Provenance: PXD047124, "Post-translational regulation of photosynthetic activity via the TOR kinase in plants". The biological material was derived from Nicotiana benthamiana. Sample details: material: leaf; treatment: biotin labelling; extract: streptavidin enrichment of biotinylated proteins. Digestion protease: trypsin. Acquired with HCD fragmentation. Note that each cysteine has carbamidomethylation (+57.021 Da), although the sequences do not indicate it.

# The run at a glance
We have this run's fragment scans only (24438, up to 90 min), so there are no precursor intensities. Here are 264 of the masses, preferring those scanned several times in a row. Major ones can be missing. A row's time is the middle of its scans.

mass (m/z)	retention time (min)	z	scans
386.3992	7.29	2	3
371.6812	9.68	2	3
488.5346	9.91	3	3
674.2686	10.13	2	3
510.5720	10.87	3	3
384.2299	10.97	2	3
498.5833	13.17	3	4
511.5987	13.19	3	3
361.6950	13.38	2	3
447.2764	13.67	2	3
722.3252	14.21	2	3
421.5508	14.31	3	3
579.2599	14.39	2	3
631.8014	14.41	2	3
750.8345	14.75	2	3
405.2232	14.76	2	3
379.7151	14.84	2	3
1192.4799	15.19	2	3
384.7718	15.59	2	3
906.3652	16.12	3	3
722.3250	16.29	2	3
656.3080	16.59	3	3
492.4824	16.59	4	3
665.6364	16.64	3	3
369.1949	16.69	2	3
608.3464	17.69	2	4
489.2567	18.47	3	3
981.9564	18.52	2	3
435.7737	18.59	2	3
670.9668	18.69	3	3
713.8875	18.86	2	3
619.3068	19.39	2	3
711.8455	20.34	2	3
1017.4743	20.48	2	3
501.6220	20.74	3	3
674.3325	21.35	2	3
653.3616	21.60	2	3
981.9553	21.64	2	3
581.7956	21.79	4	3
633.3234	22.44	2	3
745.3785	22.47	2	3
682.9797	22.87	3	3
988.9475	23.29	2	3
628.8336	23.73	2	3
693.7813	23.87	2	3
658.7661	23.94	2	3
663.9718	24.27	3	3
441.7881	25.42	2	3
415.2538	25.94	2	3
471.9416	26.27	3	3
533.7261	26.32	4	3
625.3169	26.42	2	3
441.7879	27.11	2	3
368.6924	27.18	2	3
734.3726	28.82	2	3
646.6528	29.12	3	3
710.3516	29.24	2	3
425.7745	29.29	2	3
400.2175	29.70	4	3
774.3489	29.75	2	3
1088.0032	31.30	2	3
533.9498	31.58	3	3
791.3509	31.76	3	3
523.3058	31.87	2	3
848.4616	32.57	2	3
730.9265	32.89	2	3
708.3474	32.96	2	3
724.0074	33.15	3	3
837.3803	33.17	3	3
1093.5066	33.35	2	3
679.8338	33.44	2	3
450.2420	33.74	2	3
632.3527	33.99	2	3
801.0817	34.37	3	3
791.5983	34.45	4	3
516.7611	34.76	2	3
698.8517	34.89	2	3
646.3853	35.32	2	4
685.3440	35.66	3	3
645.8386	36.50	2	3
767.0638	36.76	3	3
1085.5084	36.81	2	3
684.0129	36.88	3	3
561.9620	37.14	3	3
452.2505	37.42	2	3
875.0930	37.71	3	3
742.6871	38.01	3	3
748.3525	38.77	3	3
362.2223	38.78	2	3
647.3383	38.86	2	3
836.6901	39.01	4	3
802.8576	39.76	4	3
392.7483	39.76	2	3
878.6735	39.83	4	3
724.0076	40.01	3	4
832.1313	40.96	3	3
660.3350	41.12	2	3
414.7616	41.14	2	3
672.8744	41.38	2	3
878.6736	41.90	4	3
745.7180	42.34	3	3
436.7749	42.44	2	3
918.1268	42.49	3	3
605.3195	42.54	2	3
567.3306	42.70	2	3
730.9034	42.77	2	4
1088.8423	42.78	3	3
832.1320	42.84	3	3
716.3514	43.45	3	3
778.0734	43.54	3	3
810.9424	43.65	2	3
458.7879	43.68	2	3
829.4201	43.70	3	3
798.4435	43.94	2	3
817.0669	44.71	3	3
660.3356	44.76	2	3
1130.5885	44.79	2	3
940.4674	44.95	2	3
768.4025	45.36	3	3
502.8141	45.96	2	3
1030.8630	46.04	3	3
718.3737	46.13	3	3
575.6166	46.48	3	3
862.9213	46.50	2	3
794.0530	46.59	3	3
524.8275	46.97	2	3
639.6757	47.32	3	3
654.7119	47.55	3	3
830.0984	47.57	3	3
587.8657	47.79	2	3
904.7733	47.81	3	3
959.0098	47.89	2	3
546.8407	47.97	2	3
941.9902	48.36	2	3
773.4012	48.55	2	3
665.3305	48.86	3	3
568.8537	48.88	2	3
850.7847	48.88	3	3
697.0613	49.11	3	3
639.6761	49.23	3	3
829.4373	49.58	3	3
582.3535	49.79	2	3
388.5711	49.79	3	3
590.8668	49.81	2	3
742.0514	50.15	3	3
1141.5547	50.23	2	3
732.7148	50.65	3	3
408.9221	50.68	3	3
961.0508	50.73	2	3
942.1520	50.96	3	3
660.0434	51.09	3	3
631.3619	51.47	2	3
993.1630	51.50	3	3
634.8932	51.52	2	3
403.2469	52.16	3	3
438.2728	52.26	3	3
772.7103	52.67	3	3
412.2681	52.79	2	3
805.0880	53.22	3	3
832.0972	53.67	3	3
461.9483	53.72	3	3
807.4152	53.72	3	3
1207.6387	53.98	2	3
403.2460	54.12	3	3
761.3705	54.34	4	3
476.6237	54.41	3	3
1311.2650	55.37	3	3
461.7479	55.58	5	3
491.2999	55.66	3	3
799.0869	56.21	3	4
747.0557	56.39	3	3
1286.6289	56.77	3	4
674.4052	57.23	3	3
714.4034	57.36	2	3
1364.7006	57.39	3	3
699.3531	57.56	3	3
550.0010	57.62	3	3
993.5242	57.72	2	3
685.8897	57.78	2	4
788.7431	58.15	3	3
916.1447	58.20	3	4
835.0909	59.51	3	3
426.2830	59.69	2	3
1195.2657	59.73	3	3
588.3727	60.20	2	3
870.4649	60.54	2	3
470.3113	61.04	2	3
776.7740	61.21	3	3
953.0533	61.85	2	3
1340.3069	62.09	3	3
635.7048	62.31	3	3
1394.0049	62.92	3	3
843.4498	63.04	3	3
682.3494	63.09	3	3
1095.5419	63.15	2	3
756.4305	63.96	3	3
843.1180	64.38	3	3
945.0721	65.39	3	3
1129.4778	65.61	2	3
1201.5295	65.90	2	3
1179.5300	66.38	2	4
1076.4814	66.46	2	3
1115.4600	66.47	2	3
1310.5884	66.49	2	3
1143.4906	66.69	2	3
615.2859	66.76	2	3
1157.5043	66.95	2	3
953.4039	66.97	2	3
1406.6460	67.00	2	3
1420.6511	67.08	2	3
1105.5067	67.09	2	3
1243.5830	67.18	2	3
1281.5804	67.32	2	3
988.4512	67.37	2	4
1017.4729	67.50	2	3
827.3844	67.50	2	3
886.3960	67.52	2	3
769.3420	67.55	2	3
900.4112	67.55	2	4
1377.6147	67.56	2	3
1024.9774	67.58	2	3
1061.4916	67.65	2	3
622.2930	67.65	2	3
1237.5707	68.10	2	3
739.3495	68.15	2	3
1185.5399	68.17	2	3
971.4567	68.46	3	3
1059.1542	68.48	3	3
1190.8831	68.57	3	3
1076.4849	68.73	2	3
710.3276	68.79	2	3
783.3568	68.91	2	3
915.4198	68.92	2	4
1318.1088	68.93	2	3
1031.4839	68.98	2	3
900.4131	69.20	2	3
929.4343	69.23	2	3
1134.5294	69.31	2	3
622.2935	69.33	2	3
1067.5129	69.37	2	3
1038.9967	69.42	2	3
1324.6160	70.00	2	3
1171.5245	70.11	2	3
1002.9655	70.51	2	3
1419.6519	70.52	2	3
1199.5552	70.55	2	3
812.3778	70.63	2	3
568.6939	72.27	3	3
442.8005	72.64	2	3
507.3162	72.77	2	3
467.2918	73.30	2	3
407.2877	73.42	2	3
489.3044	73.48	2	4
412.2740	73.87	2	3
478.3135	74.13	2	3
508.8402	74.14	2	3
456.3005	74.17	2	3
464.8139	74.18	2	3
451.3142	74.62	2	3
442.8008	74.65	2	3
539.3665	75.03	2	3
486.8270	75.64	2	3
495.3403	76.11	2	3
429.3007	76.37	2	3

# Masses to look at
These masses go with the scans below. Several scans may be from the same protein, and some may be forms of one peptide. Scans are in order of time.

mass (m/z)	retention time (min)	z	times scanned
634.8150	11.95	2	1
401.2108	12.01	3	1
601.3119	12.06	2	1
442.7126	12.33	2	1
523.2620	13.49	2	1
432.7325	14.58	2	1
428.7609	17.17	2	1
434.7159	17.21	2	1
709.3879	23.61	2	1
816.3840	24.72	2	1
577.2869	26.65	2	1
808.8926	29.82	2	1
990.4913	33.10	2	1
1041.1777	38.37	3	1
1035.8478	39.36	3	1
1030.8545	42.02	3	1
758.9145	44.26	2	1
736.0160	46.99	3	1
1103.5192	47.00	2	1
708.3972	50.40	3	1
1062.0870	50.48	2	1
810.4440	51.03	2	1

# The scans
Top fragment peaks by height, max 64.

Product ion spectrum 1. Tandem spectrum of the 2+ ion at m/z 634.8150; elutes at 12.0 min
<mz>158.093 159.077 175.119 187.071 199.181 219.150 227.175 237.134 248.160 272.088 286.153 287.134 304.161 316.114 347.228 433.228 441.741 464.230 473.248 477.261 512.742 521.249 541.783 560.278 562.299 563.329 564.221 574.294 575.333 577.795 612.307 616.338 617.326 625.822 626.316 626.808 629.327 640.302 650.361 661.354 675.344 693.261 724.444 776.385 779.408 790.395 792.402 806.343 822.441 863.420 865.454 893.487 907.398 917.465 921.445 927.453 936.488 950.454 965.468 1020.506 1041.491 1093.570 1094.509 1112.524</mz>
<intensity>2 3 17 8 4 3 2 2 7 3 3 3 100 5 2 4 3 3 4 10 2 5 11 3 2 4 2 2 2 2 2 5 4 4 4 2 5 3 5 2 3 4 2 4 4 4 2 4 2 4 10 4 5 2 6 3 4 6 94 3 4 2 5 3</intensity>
Ions assigned:
304.161 → y2
965.468 → b7
175.119 → y1
1094.509 → b8
1112.524 → y8
286.153 → b2
287.134 → y2-NH3
562.299 → y4-NH3
158.093 → y1-NH3
Leading candidate: REWAM[+15.9949]FKER [70%] / anything else [30%]
Source protein: Lysine ketoglutarate reductase trans-splicing protein (LOC107788491, A0A1S3ZMY1, Nicotiana tabacum), if the peptide is right
Likely also present: LLNHENAEVTK [z=2] - b2 227.175, y2 248.160, y3 347.228, y6 661.354, y7 790.395, b7 792.402, b8 921.445, y8 927.453, b9 1020.506, y9 1041.491

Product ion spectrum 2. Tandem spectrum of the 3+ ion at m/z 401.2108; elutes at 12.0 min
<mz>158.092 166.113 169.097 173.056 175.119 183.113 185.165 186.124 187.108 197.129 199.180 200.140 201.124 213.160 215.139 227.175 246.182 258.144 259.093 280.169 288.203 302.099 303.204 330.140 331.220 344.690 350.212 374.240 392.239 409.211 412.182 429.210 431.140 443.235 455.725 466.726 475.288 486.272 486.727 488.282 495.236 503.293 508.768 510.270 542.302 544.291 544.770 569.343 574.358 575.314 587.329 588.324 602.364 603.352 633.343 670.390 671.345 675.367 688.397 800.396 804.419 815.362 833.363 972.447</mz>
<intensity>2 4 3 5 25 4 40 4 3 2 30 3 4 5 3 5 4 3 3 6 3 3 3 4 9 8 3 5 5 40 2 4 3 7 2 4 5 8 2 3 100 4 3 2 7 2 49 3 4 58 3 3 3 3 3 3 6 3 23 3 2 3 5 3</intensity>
Ions assigned:
495.236 → y8^2+
544.770 → y9^2+
409.211 → y6^2+
185.165 → a2
175.119 → y1
331.220 → y2
344.690 → y5^2+
542.302 → y4-NH3
443.235 → y3-NH3
280.169 → y4^2+
671.345 → y5-NH3
213.160 → b2
173.056 → internal GD
166.113 → y2^2+
466.726 → y7^2+
431.140 → internal GDEE
800.396 → y6-NH3
259.093 → internal EE
302.099 → internal GDE
486.727 → y8-NH3^2+
158.092 → y1-NH3
Leading candidate: LVGDEEVERR [99%]
Source protein: G-type lectin S-receptor-like serine/threonine-protein kinase LECRK3 (LOC107773857, A0AC58SUY4, Nicotiana tabacum)

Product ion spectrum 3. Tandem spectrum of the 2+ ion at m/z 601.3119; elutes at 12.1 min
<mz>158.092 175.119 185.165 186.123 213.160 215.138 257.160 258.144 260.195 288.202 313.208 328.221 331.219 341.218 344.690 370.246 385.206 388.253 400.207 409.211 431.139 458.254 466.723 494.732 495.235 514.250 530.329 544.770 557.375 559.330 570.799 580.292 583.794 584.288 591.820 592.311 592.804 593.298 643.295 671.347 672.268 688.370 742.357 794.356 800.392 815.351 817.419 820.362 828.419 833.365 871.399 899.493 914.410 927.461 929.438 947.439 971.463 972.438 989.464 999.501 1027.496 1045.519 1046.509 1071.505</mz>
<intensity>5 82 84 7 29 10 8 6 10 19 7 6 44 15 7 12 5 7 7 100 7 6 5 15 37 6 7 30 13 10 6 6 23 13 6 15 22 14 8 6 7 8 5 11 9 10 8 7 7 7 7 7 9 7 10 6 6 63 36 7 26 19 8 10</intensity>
The same neutral mass as scan 2, at another charge and at about the same time. The peaks in common include scan 2's b2, y1, y2, y5^2+, y6^2+, y7^2+, y8^2+ and y9^2+.
Ions assigned:
409.211 → y6^2+
185.165 → a2
175.119 → y1
972.438 → y8-NH3
331.219 → y2
495.235 → y8^2+
989.464 → y8
544.770 → y9^2+
213.160 → b2
1027.496 → b9
592.804 → p-NH3^2+
592.311 → p-H2O^2+
1071.505 → y9-NH3
559.330 → y4
800.392 → y6-NH3
817.419 → y6
688.370 → y5
643.295 → b6
344.690 → y5^2+
313.208 → y2-H2O
871.399 → b8
431.139 → internal GDEE
400.207 → y6-H2O^2+
971.463 → y8-H2O
514.250 → b5
671.347 → y5-NH3
742.357 → b7
466.723 → y7^2+
158.092 → y1-NH3
385.206 → b4
Leading candidate: LVGDEEVERR [99%]
Source protein: G-type lectin S-receptor-like serine/threonine-protein kinase LECRK3 (LOC107773857, A0AC58SUY4, Nicotiana tabacum)

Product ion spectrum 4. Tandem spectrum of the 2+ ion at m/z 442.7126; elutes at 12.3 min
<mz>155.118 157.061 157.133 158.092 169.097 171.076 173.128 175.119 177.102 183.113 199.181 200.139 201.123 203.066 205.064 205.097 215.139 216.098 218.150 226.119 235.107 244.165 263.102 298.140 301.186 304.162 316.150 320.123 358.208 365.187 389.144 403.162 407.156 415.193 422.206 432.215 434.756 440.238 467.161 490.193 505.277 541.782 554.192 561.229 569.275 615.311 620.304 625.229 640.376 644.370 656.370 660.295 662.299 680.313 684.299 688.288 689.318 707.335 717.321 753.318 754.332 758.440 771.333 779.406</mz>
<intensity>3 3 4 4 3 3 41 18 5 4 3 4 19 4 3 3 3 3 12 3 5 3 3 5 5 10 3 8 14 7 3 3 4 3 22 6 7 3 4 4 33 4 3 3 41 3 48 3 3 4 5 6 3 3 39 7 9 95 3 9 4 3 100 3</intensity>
Ions assigned:
771.333 → y7
707.335 → y7-CH4SO
620.304 → y6-CH4SO
173.128 → a2
569.275 → y5
684.299 → y6
505.277 → y5-CH4SO
422.206 → y4
201.123 → b2
358.208 → y4-CH4SO
218.150 → y2
753.318 → y7-H2O
320.123 → internal DFG
365.187 → y3
235.107 → internal DF-CO
301.186 → y3-CH4SO
298.140 → b3-H2O
177.102 → internal FG-CO
203.066 → internal SD
467.161 → internal DFGM[+15.9949]
407.156 → internal SDFG
183.113 → b2-H2O
200.139 → y2-H2O
316.150 → b3
205.097 → internal FG
263.102 → internal DF
205.064 → internal GM[+15.9949]
Leading candidate: ISDFGM[+15.9949]AK [99%]
Source protein: G-type lectin S-receptor-like serine/threonine-protein kinase LECRK3 (LOC107773857, A0AC58SUY4, Nicotiana tabacum)

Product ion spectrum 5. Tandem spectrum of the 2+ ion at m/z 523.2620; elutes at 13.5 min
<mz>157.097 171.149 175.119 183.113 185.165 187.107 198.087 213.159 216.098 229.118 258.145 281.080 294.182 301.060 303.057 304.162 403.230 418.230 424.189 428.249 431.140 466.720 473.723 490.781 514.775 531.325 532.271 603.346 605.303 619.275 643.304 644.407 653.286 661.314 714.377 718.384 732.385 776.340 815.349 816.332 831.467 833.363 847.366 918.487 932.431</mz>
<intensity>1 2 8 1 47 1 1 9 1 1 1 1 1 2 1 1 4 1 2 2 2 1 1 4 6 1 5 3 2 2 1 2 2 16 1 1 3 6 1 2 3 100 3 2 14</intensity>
Against scan 3, this peptide measures about 156.10 Da lighter. Recurring here: scan 3's b2 and y1. Shifted by that mass, divided by the ion's charge: that scan's y4 to 403.230 (y3 here), y5 to 532.271 (y4 here), y6 to 661.314 (y5 here), y8 to 833.363 (y7 here), y9^2+ to 466.720 (y8^2+ here).
Ions assigned:
833.363 → y7
185.165 → a2
661.314 → y5
932.431 → y8
213.159 → b2
175.119 → y1
776.340 → y6
532.271 → y4
403.230 → y3
816.332 → y7-NH3
431.140 → internal GDEE
815.349 → y7-H2O
304.162 → y2
229.118 → internal EV
466.720 → y8^2+
157.097 → internal VG
Leading candidate: LVGDEEVER [99%]
Source protein: G-type lectin S-receptor-like serine/threonine-protein kinase LECRK3 (LOC107773857, A0AC58SUY4, Nicotiana tabacum)

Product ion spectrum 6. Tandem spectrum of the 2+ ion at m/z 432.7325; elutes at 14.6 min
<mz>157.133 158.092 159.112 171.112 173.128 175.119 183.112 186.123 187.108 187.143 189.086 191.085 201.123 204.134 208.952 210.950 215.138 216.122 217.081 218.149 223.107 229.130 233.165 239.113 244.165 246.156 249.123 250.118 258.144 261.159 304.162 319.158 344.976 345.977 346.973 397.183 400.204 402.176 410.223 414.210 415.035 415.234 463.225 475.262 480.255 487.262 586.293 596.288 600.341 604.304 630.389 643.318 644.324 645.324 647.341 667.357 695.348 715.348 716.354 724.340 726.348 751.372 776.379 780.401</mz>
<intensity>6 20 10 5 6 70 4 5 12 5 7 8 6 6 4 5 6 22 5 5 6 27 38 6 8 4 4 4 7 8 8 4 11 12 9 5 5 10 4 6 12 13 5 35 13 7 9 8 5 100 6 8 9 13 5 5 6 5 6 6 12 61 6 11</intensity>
Ions assigned:
604.304 → y5
175.119 → y1
751.372 → y6
233.165 → a2
475.262 → y4
229.130 → y4-H2O^2+
158.092 → y1-NH3
586.293 → y5-H2O
261.159 → b2
189.086 → internal ES-CO
217.081 → internal ES
Leading candidate: LFESNVR [60%] / anything else [40%]
Source protein: NEDD8-conjugating enzyme Ubc12 (LOC104221151, A0A1U7W874, Nicotiana sylvestris), if the peptide is right

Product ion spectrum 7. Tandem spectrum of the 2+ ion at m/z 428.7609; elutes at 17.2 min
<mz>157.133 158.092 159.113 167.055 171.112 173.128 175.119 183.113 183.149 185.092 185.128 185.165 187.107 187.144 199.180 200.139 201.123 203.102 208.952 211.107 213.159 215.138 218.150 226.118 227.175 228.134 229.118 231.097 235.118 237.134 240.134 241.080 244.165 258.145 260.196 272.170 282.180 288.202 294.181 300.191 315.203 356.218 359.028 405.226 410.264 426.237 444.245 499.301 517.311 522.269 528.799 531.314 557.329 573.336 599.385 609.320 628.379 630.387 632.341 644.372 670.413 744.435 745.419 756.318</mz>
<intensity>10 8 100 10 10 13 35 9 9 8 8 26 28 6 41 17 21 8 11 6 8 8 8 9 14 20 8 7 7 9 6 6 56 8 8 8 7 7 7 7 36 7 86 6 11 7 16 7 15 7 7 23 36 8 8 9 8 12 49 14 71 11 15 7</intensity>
Ions assigned:
159.113 → a2
670.413 → y6
244.165 → y2
557.329 → y5
315.203 → y3
187.107 → b2
444.245 → y4
282.180 → b3-H2O
426.237 → y4-H2O
356.218 → internal ILE
300.191 → b3
Leading candidate: SVILEAPK [99%]
Source protein: Tetratricopeptide repeat protein 38 (LOC104220802, A0A1U7W5X7, Nicotiana sylvestris)

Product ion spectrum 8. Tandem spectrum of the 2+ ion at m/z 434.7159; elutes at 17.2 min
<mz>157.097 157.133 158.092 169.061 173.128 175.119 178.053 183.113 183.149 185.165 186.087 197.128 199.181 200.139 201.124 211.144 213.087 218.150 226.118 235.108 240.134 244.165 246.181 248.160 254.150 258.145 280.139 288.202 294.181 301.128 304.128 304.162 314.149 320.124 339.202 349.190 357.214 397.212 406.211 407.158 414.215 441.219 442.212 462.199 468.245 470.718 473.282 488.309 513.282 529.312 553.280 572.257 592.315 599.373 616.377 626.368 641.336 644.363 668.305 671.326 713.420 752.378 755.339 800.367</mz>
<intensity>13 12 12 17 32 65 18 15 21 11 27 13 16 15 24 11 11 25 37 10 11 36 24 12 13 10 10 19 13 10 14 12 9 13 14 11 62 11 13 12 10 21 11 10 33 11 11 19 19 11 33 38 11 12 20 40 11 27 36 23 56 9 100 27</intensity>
Relative to scan 4, this peptide measures about 15.99 Da lighter. Recurring here: that scan's b2 and y2. Moved by the same mass: scan 4's y3 to 349.190, y4 to 406.211, y5 to 553.280, y6 to 668.305, y7 to 755.339.
Ions assigned:
755.339 → y7
668.305 → y6
553.280 → y5
173.128 → a2
218.150 → y2
201.124 → b2
200.139 → y2-H2O
183.113 → b2-H2O
406.211 → y4
320.124 → internal DFG
407.158 → internal SDFG
349.190 → y3
Leading candidate: ISDFGMAK [99%]
Source protein: G-type lectin S-receptor-like serine/threonine-protein kinase LECRK3 (LOC107773857, A0AC58SUY4, Nicotiana tabacum)

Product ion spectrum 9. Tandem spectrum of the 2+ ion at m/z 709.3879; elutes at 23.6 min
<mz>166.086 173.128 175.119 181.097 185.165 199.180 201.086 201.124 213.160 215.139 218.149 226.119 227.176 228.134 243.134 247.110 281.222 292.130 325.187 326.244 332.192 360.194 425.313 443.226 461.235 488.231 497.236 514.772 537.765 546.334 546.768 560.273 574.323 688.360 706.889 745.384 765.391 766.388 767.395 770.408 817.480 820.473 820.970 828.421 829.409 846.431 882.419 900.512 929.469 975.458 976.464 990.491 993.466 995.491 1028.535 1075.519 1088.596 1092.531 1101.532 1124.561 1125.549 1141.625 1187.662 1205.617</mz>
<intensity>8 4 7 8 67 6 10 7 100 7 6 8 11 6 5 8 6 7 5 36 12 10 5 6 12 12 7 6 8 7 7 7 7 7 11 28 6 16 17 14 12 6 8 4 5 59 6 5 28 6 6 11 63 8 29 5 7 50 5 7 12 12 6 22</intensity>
Ions assigned:
213.160 → b2
185.165 → a2
993.466 → y9
846.431 → y8
1092.531 → y10
326.244 → b3
1028.535 → y10-CH4SO
929.469 → y9-CH4SO
745.384 → y7
1205.617 → y11
488.231 → y9-H2O^2+
332.192 → y3
1141.625 → y11-CH4SO
461.235 → y4
227.176 → internal LI
360.194 → internal IVM[+15.9949]
247.110 → internal VM[+15.9949]
537.765 → y10-H2O^2+
546.768 → y10^2+
688.360 → y6
215.139 → internal LE-CO
201.124 → y2-NH3
497.236 → y9^2+
574.323 → y5
199.180 → internal LI-CO
976.464 → y9-H2O isotope
228.134 → internal NL
514.772 → y10-CH4SO^2+
443.226 → y4-H2O
975.458 → y9-H2O
218.149 → y2
829.409 → y8-NH3
425.313 → b4
243.134 → internal LE
828.421 → y8-H2O
Leading candidate: VLIVM[+15.9949]TGNLENAK [99%]
Source protein: Protein DETOXIFICATION 27-like isoform X1 (LOC107795825, A0AC58SI01, Nicotiana tabacum)

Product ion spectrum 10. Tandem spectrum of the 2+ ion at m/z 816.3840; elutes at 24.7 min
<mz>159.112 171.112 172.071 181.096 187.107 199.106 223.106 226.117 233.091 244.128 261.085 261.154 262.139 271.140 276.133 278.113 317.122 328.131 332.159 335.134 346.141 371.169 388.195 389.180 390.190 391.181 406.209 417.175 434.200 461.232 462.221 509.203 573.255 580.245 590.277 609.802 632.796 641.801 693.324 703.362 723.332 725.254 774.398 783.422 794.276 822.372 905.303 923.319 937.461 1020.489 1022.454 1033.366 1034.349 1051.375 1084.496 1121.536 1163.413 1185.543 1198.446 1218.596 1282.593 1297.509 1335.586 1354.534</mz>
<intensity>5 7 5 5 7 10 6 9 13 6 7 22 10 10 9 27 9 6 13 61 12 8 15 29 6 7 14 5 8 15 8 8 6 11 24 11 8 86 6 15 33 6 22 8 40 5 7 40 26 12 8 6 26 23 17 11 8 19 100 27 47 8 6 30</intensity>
Ions assigned:
641.801 → y11^2+
1282.593 → y11
723.332 → y12^2+
1218.596 → y11-CH4SO
937.461 → y8
590.277 → y5
774.398 → y7
261.154 → y2
1185.543 → y10
1084.496 → y9
461.232 → y4
703.362 → y6
332.159 → b3-H2O
346.141 → internal PTM[+15.9949]
609.802 → y11-CH4SO^2+
580.245 → internal PTM[+15.9949]YA
509.203 → internal YPTM[+15.9949]
632.796 → y11-H2O^2+
187.107 → b2
328.131 → internal PTM[+15.9949]-H2O
244.128 → y2-NH3
693.324 → internal PTM[+15.9949]YAI
573.255 → y5-NH3
159.112 → a2
Leading candidate: VSYPTM[+15.9949]YAIEAENK [99%]
Source protein: Glutathione S-transferase 3, mitochondrial (LOC104215339, A0A1U7VNG0, Nicotiana sylvestris)

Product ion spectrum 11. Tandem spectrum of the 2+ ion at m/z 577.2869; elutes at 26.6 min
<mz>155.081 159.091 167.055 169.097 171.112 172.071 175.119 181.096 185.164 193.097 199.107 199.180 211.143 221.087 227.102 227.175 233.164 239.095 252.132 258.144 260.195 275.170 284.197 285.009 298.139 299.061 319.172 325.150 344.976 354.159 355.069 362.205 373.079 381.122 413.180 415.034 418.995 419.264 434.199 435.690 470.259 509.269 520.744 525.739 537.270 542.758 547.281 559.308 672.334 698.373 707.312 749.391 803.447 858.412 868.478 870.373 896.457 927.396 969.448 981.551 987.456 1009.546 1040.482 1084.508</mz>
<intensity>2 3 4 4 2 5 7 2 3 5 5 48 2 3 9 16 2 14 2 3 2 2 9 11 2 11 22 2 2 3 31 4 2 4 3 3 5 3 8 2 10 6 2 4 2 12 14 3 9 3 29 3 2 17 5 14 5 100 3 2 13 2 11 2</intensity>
Ions assigned:
927.396 → y8
199.180 → a2
707.312 → y6
319.172 → y3
227.175 → b2
547.281 → y5
870.373 → y7
1040.482 → y9
284.197 → b3
434.199 → y4
175.119 → y1
381.122 → internal GYC
354.159 → y6^2+
435.690 → y7^2+
171.112 → internal LG
520.744 → y9^2+
Leading candidate: LLGYCLDGSR [99%]
Source protein: G-type lectin S-receptor-like serine/threonine-protein kinase LECRK3 (LOC107773857, A0AC58SUY4, Nicotiana tabacum)
Likely also present: APEWYFSQK [z=2] - b2 169.097, y2 275.170, b3 298.139, y3 362.205, y4 509.269, y5 672.334, y6 858.412, y7 987.456, y8 1084.508

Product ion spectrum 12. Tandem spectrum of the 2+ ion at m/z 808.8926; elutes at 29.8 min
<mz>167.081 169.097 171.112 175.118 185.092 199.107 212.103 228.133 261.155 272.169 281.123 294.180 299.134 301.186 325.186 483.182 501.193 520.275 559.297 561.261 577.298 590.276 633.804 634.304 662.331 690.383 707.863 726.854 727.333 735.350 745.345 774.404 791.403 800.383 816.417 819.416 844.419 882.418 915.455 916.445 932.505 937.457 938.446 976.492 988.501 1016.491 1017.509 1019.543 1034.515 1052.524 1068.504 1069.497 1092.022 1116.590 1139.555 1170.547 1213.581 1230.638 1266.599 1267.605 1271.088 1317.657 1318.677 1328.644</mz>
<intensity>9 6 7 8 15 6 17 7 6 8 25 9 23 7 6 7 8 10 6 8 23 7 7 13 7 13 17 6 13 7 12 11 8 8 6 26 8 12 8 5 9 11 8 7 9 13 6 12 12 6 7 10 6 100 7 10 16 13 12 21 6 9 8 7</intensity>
Ions assigned:
1267.605 → y11 isotope
634.304 → y11^2+ isotope
1266.599 → y11
937.457 → y8
774.404 → y7
633.804 → y11^2+
590.276 → y5
1068.504 → y9
261.155 → y2
169.097 → b2-H2O
Leading candidate: VSYPTMYAIEAENK at M+1 [90%]
Source protein: Glutathione S-transferase 3, mitochondrial (LOC104215339, A0A1U7VNG0, Nicotiana sylvestris)

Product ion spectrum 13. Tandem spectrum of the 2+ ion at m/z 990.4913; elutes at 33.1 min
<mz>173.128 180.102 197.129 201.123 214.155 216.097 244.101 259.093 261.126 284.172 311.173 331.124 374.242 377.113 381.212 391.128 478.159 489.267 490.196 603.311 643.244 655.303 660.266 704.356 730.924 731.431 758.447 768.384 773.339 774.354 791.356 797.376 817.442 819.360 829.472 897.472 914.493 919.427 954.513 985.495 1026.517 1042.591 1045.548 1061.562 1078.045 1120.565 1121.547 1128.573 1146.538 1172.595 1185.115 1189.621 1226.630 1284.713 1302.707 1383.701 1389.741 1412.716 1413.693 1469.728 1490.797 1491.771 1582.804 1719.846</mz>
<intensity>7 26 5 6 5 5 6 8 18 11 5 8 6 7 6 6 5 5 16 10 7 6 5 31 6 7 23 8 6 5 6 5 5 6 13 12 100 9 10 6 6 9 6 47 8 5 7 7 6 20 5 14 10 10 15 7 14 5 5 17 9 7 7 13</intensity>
Ions assigned:
914.493 → y8
1061.562 → y9
704.356 → y6
1172.595 → y10-NH3
261.126 → b2
490.196 → b4
1302.707 → y11
1389.741 → y12
1189.621 → y10
1719.846 → y15
897.472 → y8-NH3
1284.713 → y11-H2O
603.311 → y5
919.427 → b8
1490.797 → y13
331.124 → internal NDT
377.113 → internal M[+15.9949]ND
173.128 → internal SL-CO
201.123 → internal SL
791.356 → b7
655.303 → internal PITNDN
374.242 → y3
817.442 → y7
478.159 → internal M[+15.9949]NDT
216.097 → internal TN
311.173 → b3-CH4SO
660.266 → b6-H2O
197.129 → b2-CH4SO
489.267 → y4
Leading candidate: LM[+15.9949]NDTSLQFPITNDNIK [99%]
Source protein: 5-epiaristolochene 1,3-dihydroxylase (CYP71D20, Q94FM7, Nicotiana tabacum)

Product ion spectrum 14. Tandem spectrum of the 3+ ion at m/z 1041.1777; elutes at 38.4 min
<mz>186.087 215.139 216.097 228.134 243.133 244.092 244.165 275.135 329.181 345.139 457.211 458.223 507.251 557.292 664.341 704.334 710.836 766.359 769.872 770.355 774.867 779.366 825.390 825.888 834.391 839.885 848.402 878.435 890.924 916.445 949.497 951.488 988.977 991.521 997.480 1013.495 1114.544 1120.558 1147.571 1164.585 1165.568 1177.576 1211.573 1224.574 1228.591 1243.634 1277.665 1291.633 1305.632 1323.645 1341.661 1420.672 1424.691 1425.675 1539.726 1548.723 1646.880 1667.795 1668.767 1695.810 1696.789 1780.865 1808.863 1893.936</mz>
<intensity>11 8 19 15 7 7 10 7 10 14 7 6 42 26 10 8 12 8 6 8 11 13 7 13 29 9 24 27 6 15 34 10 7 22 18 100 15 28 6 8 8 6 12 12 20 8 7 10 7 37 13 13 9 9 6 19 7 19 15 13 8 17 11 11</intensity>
Ions assigned:
1013.495 → y9
507.251 → y9^2+
1323.645 → b12
949.497 → y9-CH4SO
834.391 → b15^2+
557.292 → y5
1228.591 → y11
216.097 → internal TN
1667.795 → b15
1780.865 → b16
916.445 → y8
1114.544 → y10
228.134 → internal LN
345.139 → internal TNE
1341.661 → y12
825.888 → b15-NH3^2+
1211.573 → y11-NH3
1224.574 → b11
1893.936 → b17
329.181 → internal LNT
244.165 → y2
1424.691 → b13
1164.585 → y11-CH4SO
704.334 → y6
215.139 → a2
825.390 → b15-H2O^2+
1305.632 → b12-H2O
244.092 → internal NE
1277.665 → y12-CH4SO
243.133 → b2
457.211 → internal PP[+15.9949]VM[+15.9949]
458.223 → internal TNEI
890.924 → b16^2+
769.872 → b14^2+
Leading candidate: ELTDEELASHVVTNEILNTPP[+15.9949]VM[+15.9949]PESPK [70%] / anything else [30%]
Source protein: Glycosyltransferase BC10 (LOC107830458, A0A1S4DJF4, Nicotiana tabacum), if the peptide is right

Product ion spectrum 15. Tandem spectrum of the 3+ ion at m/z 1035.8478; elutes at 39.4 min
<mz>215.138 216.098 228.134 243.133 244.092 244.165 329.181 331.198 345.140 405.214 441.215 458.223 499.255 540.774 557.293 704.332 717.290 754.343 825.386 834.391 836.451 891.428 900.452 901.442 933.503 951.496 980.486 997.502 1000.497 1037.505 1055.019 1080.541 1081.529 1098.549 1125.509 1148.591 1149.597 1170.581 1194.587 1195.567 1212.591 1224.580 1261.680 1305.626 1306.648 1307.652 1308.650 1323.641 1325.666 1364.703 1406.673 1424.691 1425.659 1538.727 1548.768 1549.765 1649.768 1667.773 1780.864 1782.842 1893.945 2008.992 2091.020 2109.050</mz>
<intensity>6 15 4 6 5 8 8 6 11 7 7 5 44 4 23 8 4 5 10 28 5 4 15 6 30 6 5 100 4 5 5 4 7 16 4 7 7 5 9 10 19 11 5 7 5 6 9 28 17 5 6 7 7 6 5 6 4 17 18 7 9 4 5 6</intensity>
Ions assigned:
997.502 → y9
499.255 → y9^2+
933.503 → y9-CH4SO
834.391 → b15^2+
1323.641 → b12
557.293 → y5
1212.591 → y11
1780.864 → b16
1325.666 → y12
1667.773 → b15
1098.549 → y10
216.098 → internal TN
900.452 → y8
1224.580 → b11
345.140 → internal TNE
1195.567 → y11-NH3
825.386 → b15-H2O^2+
1893.945 → b17
1194.587 → y11-H2O
1308.650 → y12-NH3
244.165 → y2
329.181 → internal LNT
704.332 → y6
1149.597 → y11-CH4SO isotope
1081.529 → y10-NH3
441.215 → internal PPVM[+15.9949]
1148.591 → y11-CH4SO
1305.626 → b12-H2O
1424.691 → b13
243.133 → b2
215.138 → a2
2109.050 → b19
331.198 → y3
1406.673 → b13-H2O
1538.727 → b14
836.451 → y8-CH4SO
1261.680 → y12-CH4SO
1055.019 → b19^2+
244.092 → internal NE
2091.020 → b19-H2O
458.223 → internal TNEI
540.774 → y10-H2O^2+
1080.541 → y10-H2O
1649.768 → b15-H2O
717.290 → b6
228.134 → internal LN
1125.509 → b10
Leading candidate: ELTDEELASHVVTNEILNTPPVM[+15.9949]PESPK [99%]
Source protein: Glycosyltransferase BC10 (LOC107830458, A0A1S4DJF4, Nicotiana tabacum)

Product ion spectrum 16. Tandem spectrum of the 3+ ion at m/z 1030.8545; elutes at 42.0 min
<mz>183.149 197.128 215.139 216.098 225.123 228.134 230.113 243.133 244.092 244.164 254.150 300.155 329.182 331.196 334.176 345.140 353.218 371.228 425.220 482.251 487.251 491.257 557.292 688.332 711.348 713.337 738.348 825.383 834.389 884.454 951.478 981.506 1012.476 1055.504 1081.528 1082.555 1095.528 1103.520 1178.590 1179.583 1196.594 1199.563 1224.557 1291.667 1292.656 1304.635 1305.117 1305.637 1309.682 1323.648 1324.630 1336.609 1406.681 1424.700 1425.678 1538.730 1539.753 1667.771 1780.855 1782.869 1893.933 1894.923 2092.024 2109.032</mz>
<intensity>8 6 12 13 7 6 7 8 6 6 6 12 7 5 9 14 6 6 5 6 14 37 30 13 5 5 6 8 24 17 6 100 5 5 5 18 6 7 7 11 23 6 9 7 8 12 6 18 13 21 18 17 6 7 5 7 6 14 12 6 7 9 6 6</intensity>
Ions assigned:
981.506 → y9
491.257 → y9^2+
557.292 → y5
834.389 → b15^2+
1196.594 → y11
1323.648 → b12
1082.555 → y10
1305.637 → b12-H2O
884.454 → y8
1667.771 → b15
345.140 → internal TNE
216.098 → internal TN
1309.682 → y12
688.332 → y6
215.139 → a2
1780.855 → b16
1894.923 → b17 isotope
825.383 → b15-H2O^2+
1292.656 → y12-NH3
243.133 → b2
1538.730 → b14
1424.700 → b13
1893.933 → b17
1291.667 → y12-H2O
329.182 → internal LNT
1178.590 → y11-H2O
225.123 → b2-H2O
244.164 → y2
2109.032 → b19
244.092 → internal NE
482.251 → y9-H2O^2+
197.128 → internal PV
228.134 → internal LN
1406.681 → b13-H2O
2092.024 → b19-NH3
331.196 → y3
425.220 → internal PPVM
Leading candidate: ELTDEELASHVVTNEILNTPPVMPESPK at M+1 [99%]
Source protein: Glycosyltransferase BC10 (LOC107830458, A0A1S4DJF4, Nicotiana tabacum)

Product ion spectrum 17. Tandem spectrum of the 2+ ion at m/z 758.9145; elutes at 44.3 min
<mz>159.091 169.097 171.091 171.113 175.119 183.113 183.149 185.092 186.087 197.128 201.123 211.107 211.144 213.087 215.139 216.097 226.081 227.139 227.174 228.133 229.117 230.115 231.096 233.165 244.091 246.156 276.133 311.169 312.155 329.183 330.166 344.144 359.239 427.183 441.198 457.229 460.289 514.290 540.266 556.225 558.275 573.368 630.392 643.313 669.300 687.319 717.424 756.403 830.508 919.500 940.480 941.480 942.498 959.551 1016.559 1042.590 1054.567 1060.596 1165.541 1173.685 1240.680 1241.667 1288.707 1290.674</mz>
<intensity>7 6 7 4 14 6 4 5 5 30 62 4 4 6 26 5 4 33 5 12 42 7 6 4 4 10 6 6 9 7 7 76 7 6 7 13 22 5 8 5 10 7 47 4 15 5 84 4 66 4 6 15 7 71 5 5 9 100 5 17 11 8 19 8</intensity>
Ions assigned:
1060.596 → y10
717.424 → y7
344.144 → b3
959.551 → y9
830.508 → y8
201.123 → a2
630.392 → y6
229.117 → b2
197.128 → internal LT-H2O
215.139 → internal LT
460.289 → y4
1288.707 → y12
1173.685 → y11
175.119 → y1
457.229 → b4
246.156 → y2
558.275 → b5
312.155 → internal DLT-H2O
540.266 → b5-H2O
330.166 → internal DLT
359.239 → y3
573.368 → y5
231.096 → internal TE
213.087 → internal TE-H2O
1042.590 → y10-H2O
687.319 → b6
171.113 → internal GI
211.107 → b2-H2O
Leading candidate: DLDLTELSGITIAR [99%]
Source protein: 5-epiaristolochene 1,3-dihydroxylase (CYP71D20, Q94FM7, Nicotiana tabacum)

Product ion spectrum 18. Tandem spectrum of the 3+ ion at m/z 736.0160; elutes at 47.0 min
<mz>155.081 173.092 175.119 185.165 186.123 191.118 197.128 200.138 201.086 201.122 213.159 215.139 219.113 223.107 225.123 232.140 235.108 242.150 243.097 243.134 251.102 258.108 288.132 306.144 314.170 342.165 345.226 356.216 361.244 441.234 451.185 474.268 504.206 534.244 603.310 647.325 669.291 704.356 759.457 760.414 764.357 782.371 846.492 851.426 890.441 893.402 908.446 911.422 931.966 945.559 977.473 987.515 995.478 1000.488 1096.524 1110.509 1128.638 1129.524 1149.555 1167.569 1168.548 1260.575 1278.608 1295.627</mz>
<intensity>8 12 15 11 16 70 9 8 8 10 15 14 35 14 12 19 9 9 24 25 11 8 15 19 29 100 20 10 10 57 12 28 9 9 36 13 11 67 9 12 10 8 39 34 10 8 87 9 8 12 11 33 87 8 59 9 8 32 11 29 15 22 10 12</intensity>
Ions assigned:
908.446 → y8
995.478 → y9
191.118 → a2
704.356 → y6
1096.524 → y10
603.310 → y5
219.113 → b2
851.426 → y7
1167.569 → y11
314.170 → internal AEL
474.268 → y4
243.134 → internal EL
345.226 → y3
232.140 → y2
306.144 → b3
288.132 → b3-H2O
175.119 → y1
223.107 → internal SY-CO
215.139 → internal EL-CO
225.123 → internal EL-H2O
173.092 → internal AT
451.185 → internal SYAE
1295.627 → y12
1149.555 → y11-H2O
977.473 → y9-H2O
251.102 → internal SY
669.291 → b6
764.357 → b7-H2O
1278.608 → y12-NH3
890.441 → y8-H2O
911.422 → b8
1110.509 → b10
235.108 → internal FS
155.081 → internal AT-H2O
258.108 → internal EQ
893.402 → b8-H2O
201.086 → internal AE
782.371 → b7
Leading candidate: AFSYAELEQATSGFTEELGR [99%]
Source protein: G-type lectin S-receptor-like serine/threonine-protein kinase LECRK3 (LOC107773857, A0AC58SUY4, Nicotiana tabacum)

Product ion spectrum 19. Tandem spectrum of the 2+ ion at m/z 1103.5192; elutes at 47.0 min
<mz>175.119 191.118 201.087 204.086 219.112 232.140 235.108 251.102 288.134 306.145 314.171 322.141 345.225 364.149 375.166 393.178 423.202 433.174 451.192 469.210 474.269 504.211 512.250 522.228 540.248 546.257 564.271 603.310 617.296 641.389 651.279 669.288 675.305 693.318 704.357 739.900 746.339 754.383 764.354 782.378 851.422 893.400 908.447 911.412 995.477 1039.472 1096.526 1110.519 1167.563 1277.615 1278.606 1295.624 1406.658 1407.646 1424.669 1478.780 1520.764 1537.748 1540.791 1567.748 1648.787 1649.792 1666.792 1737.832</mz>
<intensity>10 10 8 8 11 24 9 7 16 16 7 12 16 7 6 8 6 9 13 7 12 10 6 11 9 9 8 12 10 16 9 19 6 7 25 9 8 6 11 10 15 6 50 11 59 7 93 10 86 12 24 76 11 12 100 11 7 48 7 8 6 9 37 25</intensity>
Same neutral mass as scan 18, at another charge and at about the same time. Shared peaks include scan 18's y5, y6, y7, y8, y9, y10, y11 and y12.
Ions assigned:
1424.669 → y13
1096.526 → y10
1167.563 → y11
1295.624 → y12
995.477 → y9
908.447 → y8
1537.748 → y14
1666.792 → y15
1737.832 → y16
704.357 → y6
232.140 → y2
1278.606 → y12-NH3
669.288 → b6
288.134 → b3-H2O
345.225 → y3
306.145 → b3
851.422 → y7
451.192 → b4-H2O
603.310 → y5
474.269 → y4
1407.646 → y13-NH3
1277.615 → y12-H2O
322.141 → internal SYA
1406.658 → y13-H2O
764.354 → b7-H2O
219.112 → b2
911.412 → b8
522.228 → b5-H2O
1110.519 → b10
191.118 → a2
782.378 → b7
175.119 → y1
235.108 → internal FS
651.279 → b6-H2O
1649.792 → y15-H2O isotope
540.248 → b5
201.087 → internal AE
393.178 → internal TSGF
1039.472 → b9
314.171 → internal AEL
469.210 → b4
364.149 → internal YAE
251.102 → internal SY
893.400 → b8-H2O
512.250 → a5
1648.787 → y15-H2O
Leading candidate: AFSYAELEQATSGFTEELGR [99%]
Source protein: G-type lectin S-receptor-like serine/threonine-protein kinase LECRK3 (LOC107773857, A0AC58SUY4, Nicotiana tabacum)

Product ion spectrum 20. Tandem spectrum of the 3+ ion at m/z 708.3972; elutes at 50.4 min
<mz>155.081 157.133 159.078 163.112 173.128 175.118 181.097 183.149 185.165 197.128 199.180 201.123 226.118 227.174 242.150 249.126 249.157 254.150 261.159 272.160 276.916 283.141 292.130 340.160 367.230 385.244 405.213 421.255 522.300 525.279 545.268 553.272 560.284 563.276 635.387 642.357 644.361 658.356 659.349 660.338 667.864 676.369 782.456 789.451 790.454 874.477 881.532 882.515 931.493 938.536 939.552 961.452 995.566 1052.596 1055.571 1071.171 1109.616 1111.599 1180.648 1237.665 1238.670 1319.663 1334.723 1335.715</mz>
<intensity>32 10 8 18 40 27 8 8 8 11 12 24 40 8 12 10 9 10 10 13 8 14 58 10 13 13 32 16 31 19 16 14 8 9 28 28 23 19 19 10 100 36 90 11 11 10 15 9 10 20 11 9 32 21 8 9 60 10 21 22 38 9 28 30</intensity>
Ions assigned:
667.864 → y14^2+
782.456 → y6
1109.616 → y11
292.130 → b2
173.128 → internal IS-CO
226.118 → internal PGA
676.369 → b6
405.213 → b3
155.081 → internal PG
995.566 → y9
522.300 → y4
1335.715 → y14 isotope
1334.723 → y14
635.387 → y5
175.118 → y1
201.123 → internal IS
1237.665 → y13
1052.596 → y10
1180.648 → y12
658.356 → b6-H2O
421.255 → y3
881.532 → y7
283.141 → internal PGAG
272.160 → internal ISA
385.244 → internal IISA
242.150 → internal QI
199.180 → internal II-CO
790.454 → b7 isotope
789.451 → b7
340.160 → internal PGAGG
261.159 → internal FL
254.150 → internal ISA-H2O
159.078 → internal SA
227.174 → internal II
Leading candidate: YQIISAIPGAGGGGVFLTFVR [90%]
Source protein: Proteinase inhibitor (U3MY90, Nicotiana benthamiana)

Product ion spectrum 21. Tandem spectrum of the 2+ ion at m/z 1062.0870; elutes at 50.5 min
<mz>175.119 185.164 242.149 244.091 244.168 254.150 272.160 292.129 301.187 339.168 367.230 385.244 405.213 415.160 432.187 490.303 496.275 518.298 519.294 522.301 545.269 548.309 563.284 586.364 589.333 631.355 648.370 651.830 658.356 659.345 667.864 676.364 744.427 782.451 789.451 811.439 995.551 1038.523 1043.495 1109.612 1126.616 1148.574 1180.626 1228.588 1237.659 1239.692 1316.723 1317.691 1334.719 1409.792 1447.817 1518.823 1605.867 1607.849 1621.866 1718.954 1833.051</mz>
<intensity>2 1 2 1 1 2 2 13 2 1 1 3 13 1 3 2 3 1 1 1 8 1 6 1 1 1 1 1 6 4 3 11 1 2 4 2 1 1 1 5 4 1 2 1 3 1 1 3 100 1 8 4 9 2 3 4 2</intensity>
Same neutral mass as scan 20, in a different charge state and at about the same time. Shared peaks include scan 20's y4, y6, y9, y11, y12, y13, y14 and y14^2+.
Ions assigned:
1334.719 → y14
405.213 → b3
292.129 → b2
676.364 → b6
1605.867 → y17
1447.817 → y15
658.356 → b6-H2O
1109.612 → y11
1718.954 → y18
1518.823 → y16
659.345 → b6-NH3
789.451 → b7
667.864 → y14^2+
385.244 → internal IISA
1317.691 → y14-NH3
1237.659 → y13
490.303 → a4
1180.626 → y12
272.160 → internal ISA
242.149 → internal QI
254.150 → internal ISA-H2O
782.451 → y6
175.119 → y1
518.298 → b4
648.370 → a6
1316.723 → y14-H2O
522.301 → y4
995.551 → y9
Leading candidate: YQIISAIPGAGGGGVFLTFVR [99%]
Source protein: Proteinase inhibitor (U3MY90, Nicotiana benthamiana)

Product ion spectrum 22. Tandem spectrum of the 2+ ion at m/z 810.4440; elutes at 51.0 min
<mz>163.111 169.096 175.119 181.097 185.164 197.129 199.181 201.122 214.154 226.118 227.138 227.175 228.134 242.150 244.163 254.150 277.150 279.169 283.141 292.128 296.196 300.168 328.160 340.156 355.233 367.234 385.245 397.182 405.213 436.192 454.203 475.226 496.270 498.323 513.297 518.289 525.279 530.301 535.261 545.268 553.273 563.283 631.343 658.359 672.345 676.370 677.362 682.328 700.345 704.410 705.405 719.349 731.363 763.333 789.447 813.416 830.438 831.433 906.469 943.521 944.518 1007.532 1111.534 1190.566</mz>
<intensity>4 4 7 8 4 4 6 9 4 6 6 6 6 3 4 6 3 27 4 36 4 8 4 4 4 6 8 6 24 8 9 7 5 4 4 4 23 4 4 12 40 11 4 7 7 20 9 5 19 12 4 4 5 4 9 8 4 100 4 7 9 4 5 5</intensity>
Compared with scan 21, the neutral mass is about 503.29 Da lighter. The peaks in common include that scan's b2, b3, b6 and b7. Moved by the same mass: that scan's y6 to 279.169 (y2 here), y14 to 831.433 (y10 here), y15 to 944.518 (y11 here).
Ions assigned:
831.433 → y10
292.128 → b2
279.169 → y2
405.213 → b3
676.370 → b6
677.362 → y8
944.518 → y11
789.447 → b7
201.122 → internal IS
385.245 → internal IISA
943.521 → b9
658.359 → b6-H2O
199.181 → internal II-CO
227.175 → internal II
397.182 → internal PGAGGG
226.118 → internal PGA
355.233 → internal QII
214.154 → internal QI-CO
283.141 → internal PGAG
242.150 → internal QI
Leading candidate: YQIISAIPGAGGGGVFL [90%]
Source protein: Proteinase inhibitor (U3MY90, Nicotiana benthamiana)

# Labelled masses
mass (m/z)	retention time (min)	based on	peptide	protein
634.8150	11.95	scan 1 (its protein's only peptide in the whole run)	REWAM[+15.9949]FKER (uncertain)	Lysine ketoglutarate reductase trans-splicing protein (A0A1S3ZMY1), if the peptide is right (rests on one peptide)
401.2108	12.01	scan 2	LVGDEEVERR	G-type lectin S-receptor-like serine/threonine-protein kinase LECRK3 (A0AC58SUY4)
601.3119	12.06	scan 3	LVGDEEVERR	G-type lectin S-receptor-like serine/threonine-protein kinase LECRK3 (A0AC58SUY4)
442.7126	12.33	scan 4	ISDFGM[+15.9949]AK	G-type lectin S-receptor-like serine/threonine-protein kinase LECRK3 (A0AC58SUY4)
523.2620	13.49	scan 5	LVGDEEVER	G-type lectin S-receptor-like serine/threonine-protein kinase LECRK3 (A0AC58SUY4)
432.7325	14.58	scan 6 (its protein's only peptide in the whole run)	LFESNVR (uncertain)	NEDD8-conjugating enzyme Ubc12 (A0A1U7W874), if the peptide is right (rests on one peptide)
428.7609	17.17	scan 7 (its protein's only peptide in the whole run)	SVILEAPK	Tetratricopeptide repeat protein 38 (A0A1U7W5X7) (rests on one peptide)
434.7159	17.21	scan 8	ISDFGMAK	G-type lectin S-receptor-like serine/threonine-protein kinase LECRK3 (A0AC58SUY4)
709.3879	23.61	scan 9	VLIVM[+15.9949]TGNLENAK	Protein DETOXIFICATION 27-like isoform X1 (A0AC58SI01)
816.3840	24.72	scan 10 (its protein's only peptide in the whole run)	VSYPTM[+15.9949]YAIEAENK	Glutathione S-transferase 3, mitochondrial (A0A1U7VNG0) (rests on one peptide)
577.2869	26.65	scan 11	LLGYCLDGSR	G-type lectin S-receptor-like serine/threonine-protein kinase LECRK3 (A0AC58SUY4)
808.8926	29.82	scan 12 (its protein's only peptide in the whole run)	VSYPTMYAIEAENK at M+1	Glutathione S-transferase 3, mitochondrial (A0A1U7VNG0) (rests on one peptide)
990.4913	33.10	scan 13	LM[+15.9949]NDTSLQFPITNDNIK	CYP71D20
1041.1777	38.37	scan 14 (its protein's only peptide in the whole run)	ELTDEELASHVVTNEILNTPP[+15.9949]VM[+15.9949]PESPK (uncertain)	Glycosyltransferase BC10 (A0A1S4DJF4), if the peptide is right (rests on one peptide)
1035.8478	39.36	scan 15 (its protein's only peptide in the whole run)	ELTDEELASHVVTNEILNTPPVM[+15.9949]PESPK	Glycosyltransferase BC10 (A0A1S4DJF4) (rests on one peptide)
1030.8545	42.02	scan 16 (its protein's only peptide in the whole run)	ELTDEELASHVVTNEILNTPPVMPESPK at M+1	Glycosyltransferase BC10 (A0A1S4DJF4) (rests on one peptide)
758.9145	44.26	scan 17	DLDLTELSGITIAR	CYP71D20
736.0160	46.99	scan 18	AFSYAELEQATSGFTEELGR	G-type lectin S-receptor-like serine/threonine-protein kinase LECRK3 (A0AC58SUY4)
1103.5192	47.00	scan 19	AFSYAELEQATSGFTEELGR	G-type lectin S-receptor-like serine/threonine-protein kinase LECRK3 (A0AC58SUY4)
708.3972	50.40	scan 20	YQIISAIPGAGGGGVFLTFVR	Proteinase inhibitor (U3MY90)
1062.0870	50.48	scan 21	YQIISAIPGAGGGGVFLTFVR	Proteinase inhibitor (U3MY90)
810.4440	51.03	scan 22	YQIISAIPGAGGGGVFL	Proteinase inhibitor (U3MY90)

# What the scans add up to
- Scans 2, 3, 4, 5, 8, 11, 18 and 19: 5 peptides of G-type lectin S-receptor-like serine/threonine-protein kinase LECRK3 (LOC107773857, A0AC58SUY4, Nicotiana tabacum). These scans cover residues 481-500, 552-561, 632-639 and 719-728 of its 777 residues.
- Scans 13 and 17: 2 peptides of 5-epiaristolochene 1,3-dihydroxylase (CYP71D20, Q94FM7, Nicotiana tabacum). These scans cover residues 278-294 and 475-488 of its 504 residues.
- Scans 20, 21 and 22: 2 peptides of Proteinase inhibitor (U3MY90, Nicotiana benthamiana). These scans cover residues 60-80 of its 142 residues.